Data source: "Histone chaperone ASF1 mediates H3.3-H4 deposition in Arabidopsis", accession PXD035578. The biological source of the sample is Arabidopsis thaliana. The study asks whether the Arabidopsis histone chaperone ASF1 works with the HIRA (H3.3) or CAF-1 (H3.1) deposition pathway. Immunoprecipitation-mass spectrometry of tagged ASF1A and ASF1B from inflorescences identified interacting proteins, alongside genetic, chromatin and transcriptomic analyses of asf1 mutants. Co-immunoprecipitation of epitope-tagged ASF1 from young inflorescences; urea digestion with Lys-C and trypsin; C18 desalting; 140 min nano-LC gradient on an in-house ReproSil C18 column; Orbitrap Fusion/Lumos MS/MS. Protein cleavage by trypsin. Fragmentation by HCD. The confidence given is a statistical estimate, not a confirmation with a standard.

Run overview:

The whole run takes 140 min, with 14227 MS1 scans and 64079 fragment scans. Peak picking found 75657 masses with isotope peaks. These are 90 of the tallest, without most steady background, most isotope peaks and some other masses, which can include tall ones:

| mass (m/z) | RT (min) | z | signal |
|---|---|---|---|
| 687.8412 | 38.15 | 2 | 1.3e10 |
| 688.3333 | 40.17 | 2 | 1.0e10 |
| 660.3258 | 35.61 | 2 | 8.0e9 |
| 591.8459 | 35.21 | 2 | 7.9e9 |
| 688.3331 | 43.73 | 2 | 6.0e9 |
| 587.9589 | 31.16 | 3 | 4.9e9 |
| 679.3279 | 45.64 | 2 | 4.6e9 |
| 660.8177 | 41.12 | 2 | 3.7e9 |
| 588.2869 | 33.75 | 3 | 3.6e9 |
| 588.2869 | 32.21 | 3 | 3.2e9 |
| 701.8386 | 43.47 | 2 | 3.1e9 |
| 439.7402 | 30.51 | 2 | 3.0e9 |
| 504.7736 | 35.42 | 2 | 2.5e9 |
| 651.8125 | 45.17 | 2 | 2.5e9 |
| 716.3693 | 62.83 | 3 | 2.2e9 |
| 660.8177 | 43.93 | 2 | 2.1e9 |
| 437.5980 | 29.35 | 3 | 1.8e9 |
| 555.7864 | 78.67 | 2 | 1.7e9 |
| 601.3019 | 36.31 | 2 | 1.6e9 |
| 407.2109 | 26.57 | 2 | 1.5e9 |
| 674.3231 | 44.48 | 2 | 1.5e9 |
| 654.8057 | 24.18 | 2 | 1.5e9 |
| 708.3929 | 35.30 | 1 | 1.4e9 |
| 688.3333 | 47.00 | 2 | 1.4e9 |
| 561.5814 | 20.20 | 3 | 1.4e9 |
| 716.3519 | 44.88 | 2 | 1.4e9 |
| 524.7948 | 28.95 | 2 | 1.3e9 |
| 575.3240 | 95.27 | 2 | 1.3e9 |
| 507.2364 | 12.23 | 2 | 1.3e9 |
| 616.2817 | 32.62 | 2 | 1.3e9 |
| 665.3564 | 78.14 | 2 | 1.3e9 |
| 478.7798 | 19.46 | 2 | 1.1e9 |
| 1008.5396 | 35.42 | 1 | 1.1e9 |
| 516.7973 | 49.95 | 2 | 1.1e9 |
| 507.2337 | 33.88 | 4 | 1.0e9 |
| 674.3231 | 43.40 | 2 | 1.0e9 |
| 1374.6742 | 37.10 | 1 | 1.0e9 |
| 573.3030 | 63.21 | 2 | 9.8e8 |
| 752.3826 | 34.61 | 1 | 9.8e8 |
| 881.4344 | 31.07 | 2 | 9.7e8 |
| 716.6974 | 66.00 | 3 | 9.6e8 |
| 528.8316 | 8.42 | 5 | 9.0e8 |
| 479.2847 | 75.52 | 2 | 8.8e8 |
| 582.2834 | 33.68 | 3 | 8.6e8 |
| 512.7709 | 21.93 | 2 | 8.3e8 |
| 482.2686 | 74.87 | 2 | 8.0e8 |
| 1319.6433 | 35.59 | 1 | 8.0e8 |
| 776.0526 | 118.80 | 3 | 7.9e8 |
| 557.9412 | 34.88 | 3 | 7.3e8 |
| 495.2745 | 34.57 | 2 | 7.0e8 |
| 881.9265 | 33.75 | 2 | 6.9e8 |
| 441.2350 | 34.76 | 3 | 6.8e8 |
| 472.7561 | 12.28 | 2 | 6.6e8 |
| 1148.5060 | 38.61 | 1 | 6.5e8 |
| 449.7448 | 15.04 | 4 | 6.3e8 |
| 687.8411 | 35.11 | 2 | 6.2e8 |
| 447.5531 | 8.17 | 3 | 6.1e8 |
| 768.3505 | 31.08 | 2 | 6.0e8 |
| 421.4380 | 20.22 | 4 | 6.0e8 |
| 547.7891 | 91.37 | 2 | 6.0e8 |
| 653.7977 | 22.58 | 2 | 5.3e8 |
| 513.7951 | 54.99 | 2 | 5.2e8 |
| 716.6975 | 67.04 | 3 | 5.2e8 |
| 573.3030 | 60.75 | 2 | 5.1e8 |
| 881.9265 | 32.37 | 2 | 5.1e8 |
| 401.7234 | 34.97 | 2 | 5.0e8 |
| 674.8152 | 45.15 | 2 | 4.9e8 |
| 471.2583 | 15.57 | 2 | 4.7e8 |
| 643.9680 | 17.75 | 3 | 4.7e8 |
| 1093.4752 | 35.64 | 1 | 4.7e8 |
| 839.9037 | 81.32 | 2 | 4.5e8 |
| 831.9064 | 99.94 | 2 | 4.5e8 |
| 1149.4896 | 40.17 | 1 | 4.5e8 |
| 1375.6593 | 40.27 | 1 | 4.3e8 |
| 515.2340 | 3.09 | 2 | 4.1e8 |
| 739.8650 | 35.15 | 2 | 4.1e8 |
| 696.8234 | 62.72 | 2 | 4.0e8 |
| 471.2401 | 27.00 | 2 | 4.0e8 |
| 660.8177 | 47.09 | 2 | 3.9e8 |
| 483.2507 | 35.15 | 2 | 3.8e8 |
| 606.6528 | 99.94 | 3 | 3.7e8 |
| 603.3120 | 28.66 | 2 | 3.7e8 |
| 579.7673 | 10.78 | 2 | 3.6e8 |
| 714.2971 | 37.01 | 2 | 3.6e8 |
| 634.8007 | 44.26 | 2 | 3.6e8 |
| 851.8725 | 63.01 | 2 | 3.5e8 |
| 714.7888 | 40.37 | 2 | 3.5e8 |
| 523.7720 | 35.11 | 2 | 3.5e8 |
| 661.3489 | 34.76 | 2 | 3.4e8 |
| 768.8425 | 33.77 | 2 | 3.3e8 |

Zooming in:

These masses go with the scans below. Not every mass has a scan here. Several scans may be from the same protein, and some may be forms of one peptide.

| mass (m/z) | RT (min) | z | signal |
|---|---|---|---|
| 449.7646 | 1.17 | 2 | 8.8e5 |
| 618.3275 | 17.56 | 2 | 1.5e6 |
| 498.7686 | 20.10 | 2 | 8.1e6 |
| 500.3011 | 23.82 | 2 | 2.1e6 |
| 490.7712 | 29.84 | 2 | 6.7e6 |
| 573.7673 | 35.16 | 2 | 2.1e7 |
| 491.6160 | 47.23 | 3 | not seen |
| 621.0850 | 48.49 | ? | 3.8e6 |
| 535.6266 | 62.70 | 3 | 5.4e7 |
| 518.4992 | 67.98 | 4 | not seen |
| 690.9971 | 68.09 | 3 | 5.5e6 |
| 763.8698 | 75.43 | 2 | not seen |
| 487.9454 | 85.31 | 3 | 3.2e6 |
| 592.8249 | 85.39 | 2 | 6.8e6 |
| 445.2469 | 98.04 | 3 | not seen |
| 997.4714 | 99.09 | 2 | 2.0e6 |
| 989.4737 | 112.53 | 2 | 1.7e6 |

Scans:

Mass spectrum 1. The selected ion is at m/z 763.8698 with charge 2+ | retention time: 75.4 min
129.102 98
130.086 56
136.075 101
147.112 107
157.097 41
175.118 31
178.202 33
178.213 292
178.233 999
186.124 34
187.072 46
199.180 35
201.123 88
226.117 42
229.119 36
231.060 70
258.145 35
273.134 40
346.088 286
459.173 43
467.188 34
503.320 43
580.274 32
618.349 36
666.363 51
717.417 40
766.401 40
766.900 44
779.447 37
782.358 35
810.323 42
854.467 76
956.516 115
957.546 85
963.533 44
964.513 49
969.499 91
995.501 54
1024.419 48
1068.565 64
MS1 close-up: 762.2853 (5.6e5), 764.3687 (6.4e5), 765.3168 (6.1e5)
Best hit: DDDLVDHVDLGSVK
Match probability: 0.99
Close rivals: n/a
From: hypothetical protein (AXX17_At1g53940, A0A384LJA0)
Identified fragments: 129.102 -> y1-H2O, 130.086 -> y1-NH3, 147.112 -> y1, 231.060 -> b2, 258.145 -> LGS internal, 346.088 -> b3, 459.173 -> b4, 467.188 -> DHVD internal, 503.320 -> y5, 618.349 -> y6, 717.417 -> y7, 810.323 -> b7, 854.467 -> y8, 969.499 -> y9, 1024.419 -> b9, 1068.565 -> y10

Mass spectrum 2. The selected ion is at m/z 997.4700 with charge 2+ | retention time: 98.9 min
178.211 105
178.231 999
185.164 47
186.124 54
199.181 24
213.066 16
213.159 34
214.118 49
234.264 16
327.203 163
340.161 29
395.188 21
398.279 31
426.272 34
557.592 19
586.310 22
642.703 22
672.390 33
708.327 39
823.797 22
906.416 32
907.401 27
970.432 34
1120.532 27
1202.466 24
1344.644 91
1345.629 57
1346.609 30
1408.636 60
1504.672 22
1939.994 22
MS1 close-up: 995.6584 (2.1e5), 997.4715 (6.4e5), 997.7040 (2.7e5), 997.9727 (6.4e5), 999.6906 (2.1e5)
Best hit: LVNVC[Carbamidomethyl]PQNVFDIEDM[Oxidation]GK
Match probability: 0.90
Close rivals: n/a
From: hypothetical protein (AXX17_At1g53940, A0A384LJA0)
Identified fragments: 185.164 -> a2, 186.124 -> y2-H2O, 213.159 -> b2, 327.203 -> b3, 398.279 -> a4, 426.272 -> b4, 586.310 -> b5, 708.327 -> y6, 970.432 -> y8, 1344.644 -> y12-CH4SO, 1408.636 -> y12, 1504.672 -> y13-CH4SO

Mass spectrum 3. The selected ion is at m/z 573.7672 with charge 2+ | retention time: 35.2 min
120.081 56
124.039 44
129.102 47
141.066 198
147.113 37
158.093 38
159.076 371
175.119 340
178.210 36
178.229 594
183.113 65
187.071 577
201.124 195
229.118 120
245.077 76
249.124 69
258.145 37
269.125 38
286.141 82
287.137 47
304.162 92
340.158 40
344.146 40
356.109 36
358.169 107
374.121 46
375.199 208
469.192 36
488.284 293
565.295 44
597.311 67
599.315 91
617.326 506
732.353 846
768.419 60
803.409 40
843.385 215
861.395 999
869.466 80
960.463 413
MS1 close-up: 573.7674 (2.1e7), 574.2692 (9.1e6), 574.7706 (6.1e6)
Best hit: GEVEDELAER
Match probability: 0.99
Close rivals: n/a
From: hypothetical protein (AXX17_At1g53940, A0A384LJA0)
Identified fragments: 158.093 -> y1-NH3, 159.076 -> a2, 175.119 -> y1, 187.071 -> b2, 201.124 -> EV-CO internal, 229.118 -> EV internal, 245.077 -> ED internal, 258.145 -> a3, 286.141 -> b3, 287.137 -> y2-NH3, 304.162 -> y2, 344.146 -> VED internal, 356.109 -> EDE-H2O internal, 358.169 -> y3-NH3, 374.121 -> EDE internal, 375.199 -> y3, 488.284 -> y4, 599.315 -> y5-H2O, 617.326 -> y5, 732.353 -> y6, 861.395 -> y7, 960.463 -> y8

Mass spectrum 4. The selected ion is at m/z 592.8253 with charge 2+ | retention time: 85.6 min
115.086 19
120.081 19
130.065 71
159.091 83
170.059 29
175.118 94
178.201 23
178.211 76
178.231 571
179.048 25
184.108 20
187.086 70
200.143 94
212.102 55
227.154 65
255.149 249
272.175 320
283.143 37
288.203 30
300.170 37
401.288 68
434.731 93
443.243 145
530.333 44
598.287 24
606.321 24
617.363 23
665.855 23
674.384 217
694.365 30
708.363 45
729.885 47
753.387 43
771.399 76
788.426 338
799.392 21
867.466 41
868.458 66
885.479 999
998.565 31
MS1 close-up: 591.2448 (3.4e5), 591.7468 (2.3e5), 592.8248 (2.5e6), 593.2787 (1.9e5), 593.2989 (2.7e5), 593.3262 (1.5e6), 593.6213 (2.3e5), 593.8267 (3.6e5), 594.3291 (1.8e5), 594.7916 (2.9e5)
Best hit: WLPNGSELLR
Match probability: 0.99
Close rivals: n/a
From: hypothetical protein (AXX17_At1g53940, A0A384LJA0)
Identified fragments: 159.091 -> immonium W, 175.118 -> y1, 184.108 -> PN-CO internal, 212.102 -> PN internal, 272.175 -> a2, 288.203 -> y2, 300.170 -> b2, 401.288 -> y3, 434.731 -> y8-NH3²⁺, 443.243 -> y8²⁺, 530.333 -> y4, 598.287 -> PNGSEL internal, 617.363 -> y5, 674.384 -> y6, 771.399 -> y7-NH3, 788.426 -> y7, 867.466 -> y8-H2O, 868.458 -> y8-NH3, 885.479 -> y8, 998.565 -> y9

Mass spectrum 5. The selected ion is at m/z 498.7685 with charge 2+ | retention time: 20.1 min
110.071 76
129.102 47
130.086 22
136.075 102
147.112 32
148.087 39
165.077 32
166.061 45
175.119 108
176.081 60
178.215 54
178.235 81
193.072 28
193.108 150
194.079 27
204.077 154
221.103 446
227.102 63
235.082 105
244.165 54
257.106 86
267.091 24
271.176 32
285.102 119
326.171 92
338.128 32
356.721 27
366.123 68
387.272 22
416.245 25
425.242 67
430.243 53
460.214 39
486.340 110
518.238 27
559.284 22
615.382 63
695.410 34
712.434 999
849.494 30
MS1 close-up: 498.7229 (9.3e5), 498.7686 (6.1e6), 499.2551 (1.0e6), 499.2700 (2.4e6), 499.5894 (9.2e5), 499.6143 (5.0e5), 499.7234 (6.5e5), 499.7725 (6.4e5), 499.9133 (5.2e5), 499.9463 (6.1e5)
Best hit: M[Oxidation]HPEVVLR
Match probability: 0.99
Close rivals: n/a
From: hypothetical protein (AXX17_At1g53940, A0A384LJA0)
Identified fragments: 110.071 -> immonium H, 175.119 -> y1, 221.103 -> b2-CH4SO, 227.102 -> PE internal, 257.106 -> a2, 267.091 -> b2-H2O, 271.176 -> y2-NH3, 285.102 -> b2, 326.171 -> PEV internal, 356.721 -> y6²⁺, 387.272 -> y3, 416.245 -> y7-H2O²⁺, 425.242 -> PEVV internal, 486.340 -> y4, 615.382 -> y5, 695.410 -> y6-NH3, 712.434 -> y6, 849.494 -> y7

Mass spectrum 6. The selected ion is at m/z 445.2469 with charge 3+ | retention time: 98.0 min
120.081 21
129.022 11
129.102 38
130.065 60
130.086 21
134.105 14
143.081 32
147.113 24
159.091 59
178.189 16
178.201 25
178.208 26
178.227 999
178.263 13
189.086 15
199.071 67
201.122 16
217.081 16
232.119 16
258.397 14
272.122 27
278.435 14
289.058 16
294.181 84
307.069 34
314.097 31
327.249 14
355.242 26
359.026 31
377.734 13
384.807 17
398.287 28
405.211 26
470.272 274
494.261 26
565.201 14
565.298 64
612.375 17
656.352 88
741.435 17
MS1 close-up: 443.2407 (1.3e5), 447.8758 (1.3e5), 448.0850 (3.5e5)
Best hit: RVVDWLAAEFK
Match probability: 0.99
Close rivals: n/a
From: Heat shock 70 kDa protein 6, chloroplastic (HSP70-6, Q9STW6)
Identified fragments: 120.081 -> b2-NH3²⁺, 129.102 -> y1-H2O, 130.086 -> y1-NH3, 147.113 -> y1, 159.091 -> immonium W, 272.122 -> AAE internal, 294.181 -> y2, 327.249 -> a3, 355.242 -> b3, 405.211 -> y3-H2O, 470.272 -> b4, 494.261 -> y4, 565.298 -> y5, 656.352 -> b5

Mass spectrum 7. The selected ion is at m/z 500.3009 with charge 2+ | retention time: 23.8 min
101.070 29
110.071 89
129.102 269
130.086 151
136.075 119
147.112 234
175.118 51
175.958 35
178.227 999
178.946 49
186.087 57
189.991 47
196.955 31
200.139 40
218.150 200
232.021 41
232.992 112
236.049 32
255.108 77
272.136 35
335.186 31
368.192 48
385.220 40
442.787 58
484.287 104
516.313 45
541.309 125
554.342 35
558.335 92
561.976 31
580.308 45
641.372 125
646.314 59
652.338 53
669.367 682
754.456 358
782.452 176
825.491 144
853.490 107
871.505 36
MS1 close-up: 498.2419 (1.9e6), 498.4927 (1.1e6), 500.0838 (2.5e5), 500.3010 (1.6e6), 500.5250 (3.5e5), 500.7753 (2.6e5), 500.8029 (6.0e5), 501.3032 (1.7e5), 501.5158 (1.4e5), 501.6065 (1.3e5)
Best hit: DRLVGQIAK
Match probability: 0.99
Close rivals: n/a
From: Heat shock 70 kDa protein 6, chloroplastic (HSP70-6, Q9STW6) (or a close relative)
Identified fragments: 101.070 -> immonium Q, 129.102 -> y1-H2O, 130.086 -> y1-NH3, 147.112 -> y1, 186.087 -> GQ internal, 200.139 -> y2-H2O, 218.150 -> y2, 255.108 -> b2-NH3, 272.136 -> b2, 335.186 -> b6²⁺, 368.192 -> b3-NH3, 385.220 -> b3, 442.787 -> y8²⁺, 484.287 -> b4, 516.313 -> y5, 541.309 -> b5, 641.372 -> a6, 652.338 -> b6-NH3, 669.367 -> b6, 754.456 -> a7, 782.452 -> b7, 825.491 -> a8, 853.490 -> b8

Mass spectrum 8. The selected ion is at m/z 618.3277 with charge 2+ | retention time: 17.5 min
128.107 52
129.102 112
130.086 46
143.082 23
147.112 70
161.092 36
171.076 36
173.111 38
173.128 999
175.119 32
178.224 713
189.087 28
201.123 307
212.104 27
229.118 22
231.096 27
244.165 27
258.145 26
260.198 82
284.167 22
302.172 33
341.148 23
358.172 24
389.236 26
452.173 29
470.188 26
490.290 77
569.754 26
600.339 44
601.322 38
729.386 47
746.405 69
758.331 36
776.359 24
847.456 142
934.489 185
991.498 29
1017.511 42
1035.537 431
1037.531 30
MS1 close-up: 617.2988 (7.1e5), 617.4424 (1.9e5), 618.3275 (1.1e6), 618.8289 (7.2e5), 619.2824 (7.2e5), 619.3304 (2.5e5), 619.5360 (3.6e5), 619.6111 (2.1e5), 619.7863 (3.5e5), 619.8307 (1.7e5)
Best hit: TVTSTQQTELK
Match probability: 0.99
Close rivals: n/a
From: DUF1216 domain-containing protein (At3g28790, A0A654FGT3)
Identified fragments: 129.102 -> y1-H2O, 130.086 -> y1-NH3, 147.112 -> y1, 161.092 -> TS-CO internal, 171.076 -> TS-H2O internal, 173.128 -> a2, 189.087 -> TS internal, 201.123 -> b2, 231.096 -> TE internal, 260.198 -> y2, 302.172 -> b3, 358.172 -> TQQ internal, 389.236 -> y3, 490.290 -> y4, 600.339 -> y5-H2O, 601.322 -> y5-NH3, 729.386 -> y6-NH3, 746.405 -> y6, 847.456 -> y7, 934.489 -> y8, 1017.511 -> y9-H2O, 1035.537 -> y9

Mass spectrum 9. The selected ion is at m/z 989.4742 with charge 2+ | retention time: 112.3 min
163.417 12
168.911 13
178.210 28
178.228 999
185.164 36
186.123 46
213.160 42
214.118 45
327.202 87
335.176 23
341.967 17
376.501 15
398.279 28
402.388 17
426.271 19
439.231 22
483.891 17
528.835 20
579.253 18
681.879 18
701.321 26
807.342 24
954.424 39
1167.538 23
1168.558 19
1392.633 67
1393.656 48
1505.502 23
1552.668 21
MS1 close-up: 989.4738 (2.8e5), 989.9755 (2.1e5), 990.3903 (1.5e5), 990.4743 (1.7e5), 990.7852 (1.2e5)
Compared with scan 2, the neutral mass is about 15.99 Da lighter. Shared peaks include that scan's b2, b3 and b4. Moved by the same mass: scan 2's y8 to 954.424, y12 to 1392.633.
Best hit: LVNVC[Carbamidomethyl]PQNVFDIEDMGK
Match probability: 0.99
Close rivals: n/a
From: hypothetical protein (AXX17_At1g53940, A0A384LJA0)
Identified fragments: 185.164 -> a2, 186.123 -> y2-H2O, 213.160 -> b2, 327.202 -> b3, 335.176 -> y3, 398.279 -> a4, 426.271 -> b4, 439.231 -> PQNV internal, 579.253 -> y5, 701.321 -> PQNVFD internal, 807.342 -> y7, 954.424 -> y8, 1167.538 -> y10, 1392.633 -> y12, 1552.668 -> y13

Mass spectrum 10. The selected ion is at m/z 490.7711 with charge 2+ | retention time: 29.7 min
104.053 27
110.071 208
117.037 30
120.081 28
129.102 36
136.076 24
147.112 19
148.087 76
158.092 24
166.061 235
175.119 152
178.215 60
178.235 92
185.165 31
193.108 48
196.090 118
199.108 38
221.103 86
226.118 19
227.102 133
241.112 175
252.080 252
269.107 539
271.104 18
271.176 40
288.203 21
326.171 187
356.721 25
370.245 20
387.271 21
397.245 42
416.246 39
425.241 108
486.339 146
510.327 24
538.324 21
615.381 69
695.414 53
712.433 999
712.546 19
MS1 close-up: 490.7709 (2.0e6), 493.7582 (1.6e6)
Compared with scan 5, this peptide measures about 15.99 Da lighter. Shared peaks include that scan's y1, y3, y4, y5, y6 and y6²⁺. Moved by the same mass: that scan's b2 to 269.107.
Best hit: MHPEVVLR
Match probability: 0.99
Close rivals: n/a
From: hypothetical protein (AXX17_At1g53940, A0A384LJA0)
Identified fragments: 104.053 -> immonium M, 110.071 -> immonium H, 158.092 -> y1-NH3, 175.119 -> y1, 199.108 -> PE-CO internal, 227.102 -> PE internal, 241.112 -> a2, 269.107 -> b2, 271.176 -> y2-NH3, 288.203 -> y2, 326.171 -> PEV internal, 356.721 -> y6²⁺, 370.245 -> y3-NH3, 387.271 -> y3, 416.246 -> y7-H2O²⁺, 425.241 -> PEVV internal, 486.339 -> y4, 538.324 -> PEVVL internal, 615.381 -> y5, 695.414 -> y6-NH3, 712.433 -> y6

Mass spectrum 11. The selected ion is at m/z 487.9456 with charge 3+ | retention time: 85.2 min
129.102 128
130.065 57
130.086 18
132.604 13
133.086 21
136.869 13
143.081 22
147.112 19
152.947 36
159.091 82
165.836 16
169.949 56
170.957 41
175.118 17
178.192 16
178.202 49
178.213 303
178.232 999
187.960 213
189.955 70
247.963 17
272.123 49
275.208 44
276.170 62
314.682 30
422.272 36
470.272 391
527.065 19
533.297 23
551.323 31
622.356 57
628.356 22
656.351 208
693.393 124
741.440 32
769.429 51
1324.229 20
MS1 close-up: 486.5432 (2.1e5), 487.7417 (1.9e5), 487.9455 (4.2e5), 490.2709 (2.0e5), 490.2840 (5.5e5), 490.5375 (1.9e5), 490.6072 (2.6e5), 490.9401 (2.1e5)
Relative to scan 6, the neutral mass is about 128.10 Da heavier. The peaks in common include that scan's b4, b5 and y1. Shifted by that mass: scan 6's y2 to 422.272 (y3 here), y4 to 622.356 (y5 here), y5 to 693.393 (y6 here).
Best hit: RVVDWLAAEFKK
Match probability: 0.99
Close rivals: n/a
From: Heat shock 70 kDa protein 6, chloroplastic (HSP70-6, Q9STW6)
Identified fragments: 129.102 -> y1-H2O, 130.086 -> y1-NH3, 147.112 -> y1, 159.091 -> immonium W, 272.123 -> AAE internal, 275.208 -> y2, 422.272 -> y3, 470.272 -> b4, 551.323 -> y4, 622.356 -> y5, 628.356 -> a5, 656.351 -> b5, 693.393 -> y6, 741.440 -> a6, 769.429 -> b6

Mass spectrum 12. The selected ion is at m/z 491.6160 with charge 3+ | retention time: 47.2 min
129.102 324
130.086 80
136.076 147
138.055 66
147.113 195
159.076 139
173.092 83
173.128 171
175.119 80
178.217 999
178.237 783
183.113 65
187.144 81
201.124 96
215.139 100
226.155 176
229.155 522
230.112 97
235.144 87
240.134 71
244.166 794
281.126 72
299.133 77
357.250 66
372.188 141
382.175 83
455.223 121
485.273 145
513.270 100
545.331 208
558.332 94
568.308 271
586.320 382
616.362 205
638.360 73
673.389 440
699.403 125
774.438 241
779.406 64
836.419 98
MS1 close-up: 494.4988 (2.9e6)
Best hit: KQDITITGASTLPK
Match probability: 0.99
Close rivals: n/a
From: Heat shock 70 kDa protein 6, chloroplastic (HSP70-6, Q9STW6) (or a close relative)
Identified fragments: 129.102 -> y1-H2O, 130.086 -> y1-NH3, 147.113 -> y1, 159.076 -> TG internal, 187.144 -> IT-CO internal, 215.139 -> IT internal, 226.155 -> y2-H2O, 230.112 -> TGA internal, 240.134 -> b2-NH3, 244.166 -> y2, 357.250 -> y3, 372.188 -> b3, 485.273 -> b4, 545.331 -> y5, 568.308 -> b5-H2O, 586.320 -> b5, 616.362 -> y6, 673.389 -> y7, 699.403 -> b6, 774.438 -> y8

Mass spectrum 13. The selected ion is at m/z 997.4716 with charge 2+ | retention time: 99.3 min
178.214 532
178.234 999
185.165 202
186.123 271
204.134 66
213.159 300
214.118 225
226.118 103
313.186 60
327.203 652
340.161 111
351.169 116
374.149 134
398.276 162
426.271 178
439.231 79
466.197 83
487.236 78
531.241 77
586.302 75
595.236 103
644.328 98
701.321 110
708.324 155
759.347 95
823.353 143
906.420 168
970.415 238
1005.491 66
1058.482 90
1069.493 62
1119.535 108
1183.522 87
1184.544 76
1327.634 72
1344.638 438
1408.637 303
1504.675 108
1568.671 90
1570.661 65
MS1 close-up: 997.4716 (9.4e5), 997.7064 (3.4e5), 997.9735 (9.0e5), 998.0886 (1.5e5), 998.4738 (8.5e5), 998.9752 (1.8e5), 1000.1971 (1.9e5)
The same precursor as scan 2 and at about the same time. Shared peaks include scan 2's b2, b3, b4, b5, y6, y8 and y12.
Best hit: LVNVC[Carbamidomethyl]PQNVFDIEDM[Oxidation]GK
Match probability: 0.99
Close rivals: n/a
From: hypothetical protein (AXX17_At1g53940, A0A384LJA0)
Identified fragments: 185.165 -> a2, 186.123 -> y2-H2O, 204.134 -> y2, 213.159 -> b2, 313.186 -> VNV internal, 327.203 -> b3, 340.161 -> PQN internal, 351.169 -> y3, 374.149 -> NVC[Carbamidomethyl] internal, 398.276 -> a4, 426.271 -> b4, 439.231 -> PQNV internal, 466.197 -> y4, 531.241 -> y5-CH4SO, 586.302 -> b5, 595.236 -> y5, 644.328 -> y6-CH4SO, 701.321 -> PQNVFD internal, 708.324 -> y6, 759.347 -> y7-CH4SO, 823.353 -> y7, 906.420 -> y8-CH4SO, 970.415 -> y8, 1005.491 -> y9-CH4SO, 1069.493 -> y9, 1119.535 -> y10-CH4SO, 1183.522 -> y10, 1344.638 -> y12-CH4SO, 1408.637 -> y12, 1504.675 -> y13-CH4SO, 1568.671 -> y13

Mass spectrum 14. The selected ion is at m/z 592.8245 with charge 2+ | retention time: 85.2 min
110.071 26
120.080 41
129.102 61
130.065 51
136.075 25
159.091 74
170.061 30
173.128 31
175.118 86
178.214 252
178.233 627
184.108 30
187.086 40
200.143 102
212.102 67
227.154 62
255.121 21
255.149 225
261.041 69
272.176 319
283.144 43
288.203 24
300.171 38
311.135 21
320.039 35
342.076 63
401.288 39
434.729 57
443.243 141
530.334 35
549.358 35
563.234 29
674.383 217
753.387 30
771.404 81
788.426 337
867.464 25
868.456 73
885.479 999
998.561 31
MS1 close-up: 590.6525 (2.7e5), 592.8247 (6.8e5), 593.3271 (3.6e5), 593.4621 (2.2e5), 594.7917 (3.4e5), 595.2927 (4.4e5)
The same precursor as scan 4 and at about the same time. Shared peaks include scan 4's y2, y3, y4, y6, y7, y8, y8²⁺ and y9.
Best hit: WLPNGSELLR
Match probability: 0.99
Close rivals: n/a
From: hypothetical protein (AXX17_At1g53940, A0A384LJA0)
Identified fragments: 159.091 -> immonium W, 175.118 -> y1, 184.108 -> PN-CO internal, 212.102 -> PN internal, 272.176 -> a2, 288.203 -> y2, 300.171 -> b2, 401.288 -> y3, 434.729 -> y8-NH3²⁺, 443.243 -> y8²⁺, 530.334 -> y4, 674.383 -> y6, 771.404 -> y7-NH3, 788.426 -> y7, 867.464 -> y8-H2O, 868.456 -> y8-NH3, 885.479 -> y8, 998.561 -> y9

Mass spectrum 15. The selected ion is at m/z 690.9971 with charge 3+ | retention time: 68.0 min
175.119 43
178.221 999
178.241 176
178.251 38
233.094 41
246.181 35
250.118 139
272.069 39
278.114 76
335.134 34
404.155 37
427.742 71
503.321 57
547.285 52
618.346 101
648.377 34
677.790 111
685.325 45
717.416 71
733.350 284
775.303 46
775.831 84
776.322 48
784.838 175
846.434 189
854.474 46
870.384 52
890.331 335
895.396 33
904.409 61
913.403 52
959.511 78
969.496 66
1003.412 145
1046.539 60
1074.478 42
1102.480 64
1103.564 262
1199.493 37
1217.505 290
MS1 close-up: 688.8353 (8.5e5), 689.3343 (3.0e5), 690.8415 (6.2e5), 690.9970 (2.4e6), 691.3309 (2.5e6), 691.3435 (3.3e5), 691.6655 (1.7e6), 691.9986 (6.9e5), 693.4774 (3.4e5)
Relative to scan 1, this peptide measures about 544.24 Da heavier. Shared peaks include scan 1's y5, y6, y7, y8 and y9. Moved by the same mass: scan 1's b2 to 775.303 (b6 here), b3 to 890.331 (b7 here), b4 to 1003.412 (b8 here).
Best hit: EC[Carbamidomethyl]VRDDDLVDHVDLGSVK
Match probability: 0.99
Close rivals: n/a
From: hypothetical protein (AXX17_At1g53940, A0A384LJA0)
Identified fragments: 246.181 -> y2, 272.069 -> b2-H2O, 427.742 -> y8²⁺, 503.321 -> y5, 618.346 -> y6, 677.790 -> b11²⁺, 685.325 -> p-NH3³⁺, 717.416 -> y7, 775.303 -> b6, 775.831 -> b13-H2O²⁺, 776.322 -> b13-NH3²⁺, 784.838 -> b13²⁺, 854.474 -> y8, 890.331 -> b7, 904.409 -> b16-H2O²⁺, 913.403 -> b16²⁺, 969.496 -> y9, 1003.412 -> b8, 1102.480 -> b9, 1199.493 -> b10-H2O, 1217.505 -> b10

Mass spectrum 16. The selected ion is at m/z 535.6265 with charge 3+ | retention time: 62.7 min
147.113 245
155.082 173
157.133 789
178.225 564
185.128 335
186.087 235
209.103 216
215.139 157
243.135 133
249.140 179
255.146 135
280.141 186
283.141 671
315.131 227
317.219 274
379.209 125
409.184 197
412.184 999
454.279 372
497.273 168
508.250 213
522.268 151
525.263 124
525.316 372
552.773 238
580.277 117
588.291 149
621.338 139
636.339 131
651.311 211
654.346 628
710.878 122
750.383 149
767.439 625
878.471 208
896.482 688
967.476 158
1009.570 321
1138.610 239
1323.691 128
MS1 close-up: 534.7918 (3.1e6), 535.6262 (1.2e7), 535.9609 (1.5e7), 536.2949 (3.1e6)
Best hit: LAPGQEIELEAHAVK
Match probability: 0.99
Close rivals: n/a
From: hypothetical protein (AXX17_At1g53940, A0A384LJA0)
Identified fragments: 147.113 -> y1, 155.082 -> PG internal, 157.133 -> a2, 185.128 -> b2, 186.087 -> GQ internal, 209.103 -> AH internal, 215.139 -> EI-CO internal, 243.135 -> EI internal, 280.141 -> AHA internal, 283.141 -> PGQ internal, 315.131 -> GQE internal, 317.219 -> y3, 379.209 -> AHAV internal, 409.184 -> EAHA internal, 412.184 -> PGQE internal, 454.279 -> y4, 525.263 -> PGQEI internal, 525.316 -> y5, 636.339 -> y6-H2O, 710.878 -> y13²⁺, 767.439 -> y7, 878.471 -> y8-H2O, 896.482 -> y8, 1009.570 -> y9, 1138.610 -> y10, 1323.691 -> y12

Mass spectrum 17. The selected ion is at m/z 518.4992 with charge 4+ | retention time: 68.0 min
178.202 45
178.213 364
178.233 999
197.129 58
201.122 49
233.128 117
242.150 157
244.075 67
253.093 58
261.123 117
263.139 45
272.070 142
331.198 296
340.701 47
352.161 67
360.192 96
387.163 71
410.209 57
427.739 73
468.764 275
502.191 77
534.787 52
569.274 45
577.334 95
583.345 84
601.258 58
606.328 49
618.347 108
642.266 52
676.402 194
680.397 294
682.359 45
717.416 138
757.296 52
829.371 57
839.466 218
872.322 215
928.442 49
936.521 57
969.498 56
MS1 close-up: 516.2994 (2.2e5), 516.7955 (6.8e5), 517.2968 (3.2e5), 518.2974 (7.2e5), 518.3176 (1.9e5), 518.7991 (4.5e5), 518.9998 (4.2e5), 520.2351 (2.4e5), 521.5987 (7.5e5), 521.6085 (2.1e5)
Same neutral mass as scan 15, at another charge and at about the same time. The peaks in common include scan 15's y6, y7, y8²⁺ and y9.
Best hit: EC[Carbamidomethyl]VRDDDLVDHVDLGSVK
Match probability: 0.90
Close rivals: n/a
From: hypothetical protein (AXX17_At1g53940, A0A384LJA0)
Identified fragments: 272.070 -> b2-H2O, 427.739 -> y8²⁺, 534.787 -> y10²⁺, 618.347 -> y6, 642.266 -> b5-H2O, 717.416 -> y7, 757.296 -> b6-H2O, 872.322 -> b7-H2O, 969.498 -> y9

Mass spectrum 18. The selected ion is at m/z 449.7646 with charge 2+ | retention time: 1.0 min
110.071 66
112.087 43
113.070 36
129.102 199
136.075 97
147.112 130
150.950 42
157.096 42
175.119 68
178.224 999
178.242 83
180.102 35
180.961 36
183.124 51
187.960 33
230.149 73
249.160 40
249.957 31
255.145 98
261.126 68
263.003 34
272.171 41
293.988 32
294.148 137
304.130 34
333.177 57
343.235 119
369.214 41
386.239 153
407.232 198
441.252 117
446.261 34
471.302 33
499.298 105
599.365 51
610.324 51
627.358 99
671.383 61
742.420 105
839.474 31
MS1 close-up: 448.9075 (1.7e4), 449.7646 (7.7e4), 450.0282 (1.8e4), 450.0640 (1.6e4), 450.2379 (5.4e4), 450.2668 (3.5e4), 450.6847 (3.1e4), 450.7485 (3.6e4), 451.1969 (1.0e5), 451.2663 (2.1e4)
Best hit: RATVAQPR
Match probability: 0.98
Close rivals: n/a
From: hypothetical protein (AXX17_At1g53940, A0A384LJA0)
Identified fragments: 112.087 -> immonium R-NH3, 175.119 -> y1, 255.145 -> y2-NH3, 272.171 -> y2, 441.252 -> p-NH3²⁺, 471.302 -> a5, 499.298 -> b5, 599.365 -> a6, 627.358 -> b6, 671.383 -> y6, 742.420 -> y7

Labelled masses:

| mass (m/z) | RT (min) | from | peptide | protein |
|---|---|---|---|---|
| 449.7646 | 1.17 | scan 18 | RATVAQPR | hypothetical protein (A0A384LJA0) |
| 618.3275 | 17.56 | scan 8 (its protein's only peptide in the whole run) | TVTSTQQTELK | DUF1216 domain-containing protein (A0A654FGT3) (rests on one peptide) |
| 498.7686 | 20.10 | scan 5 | M[Oxidation]HPEVVLR | hypothetical protein (A0A384LJA0) |
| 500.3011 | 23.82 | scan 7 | DRLVGQIAK | HSP70-6 (or a close relative) |
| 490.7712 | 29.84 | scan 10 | MHPEVVLR | hypothetical protein (A0A384LJA0) |
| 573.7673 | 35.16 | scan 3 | GEVEDELAER | hypothetical protein (A0A384LJA0) |
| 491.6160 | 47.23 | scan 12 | KQDITITGASTLPK | HSP70-6 (or a close relative) |
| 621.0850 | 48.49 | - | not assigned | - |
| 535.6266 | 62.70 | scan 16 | LAPGQEIELEAHAVK | hypothetical protein (A0A384LJA0) |
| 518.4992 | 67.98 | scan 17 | EC[Carbamidomethyl]VRDDDLVDHVDLGSVK | hypothetical protein (A0A384LJA0) |
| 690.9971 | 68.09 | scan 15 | EC[Carbamidomethyl]VRDDDLVDHVDLGSVK | hypothetical protein (A0A384LJA0) |
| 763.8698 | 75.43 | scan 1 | DDDLVDHVDLGSVK | hypothetical protein (A0A384LJA0) |
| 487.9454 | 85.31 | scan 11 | RVVDWLAAEFKK | HSP70-6 |
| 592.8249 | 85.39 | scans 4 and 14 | WLPNGSELLR | hypothetical protein (A0A384LJA0) |
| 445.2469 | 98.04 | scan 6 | RVVDWLAAEFK | HSP70-6 |
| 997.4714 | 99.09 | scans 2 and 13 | LVNVC[Carbamidomethyl]PQNVFDIEDM[Oxidation]GK | hypothetical protein (A0A384LJA0) |
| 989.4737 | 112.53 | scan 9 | LVNVC[Carbamidomethyl]PQNVFDIEDMGK | hypothetical protein (A0A384LJA0) |

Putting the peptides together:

- Scans 1, 2, 3, 4, 5, 9, 10, 13, 14, 15, 16, 17 and 18: 8 peptides of hypothetical protein (AXX17_At1g53940, A0A384LJA0). These scans cover residues 186-195, 237-251, 270-304, 308-315 and 322-339 of its 375 residues.
- Scans 6, 7, 11 and 12: 4 peptides of Heat shock 70 kDa protein 6, chloroplastic (HSP70-6, Q9STW6). These scans cover residues 123-131, 306-317 and 567-580 of its 718 residues. 2 of the peptides could also come from a close relative.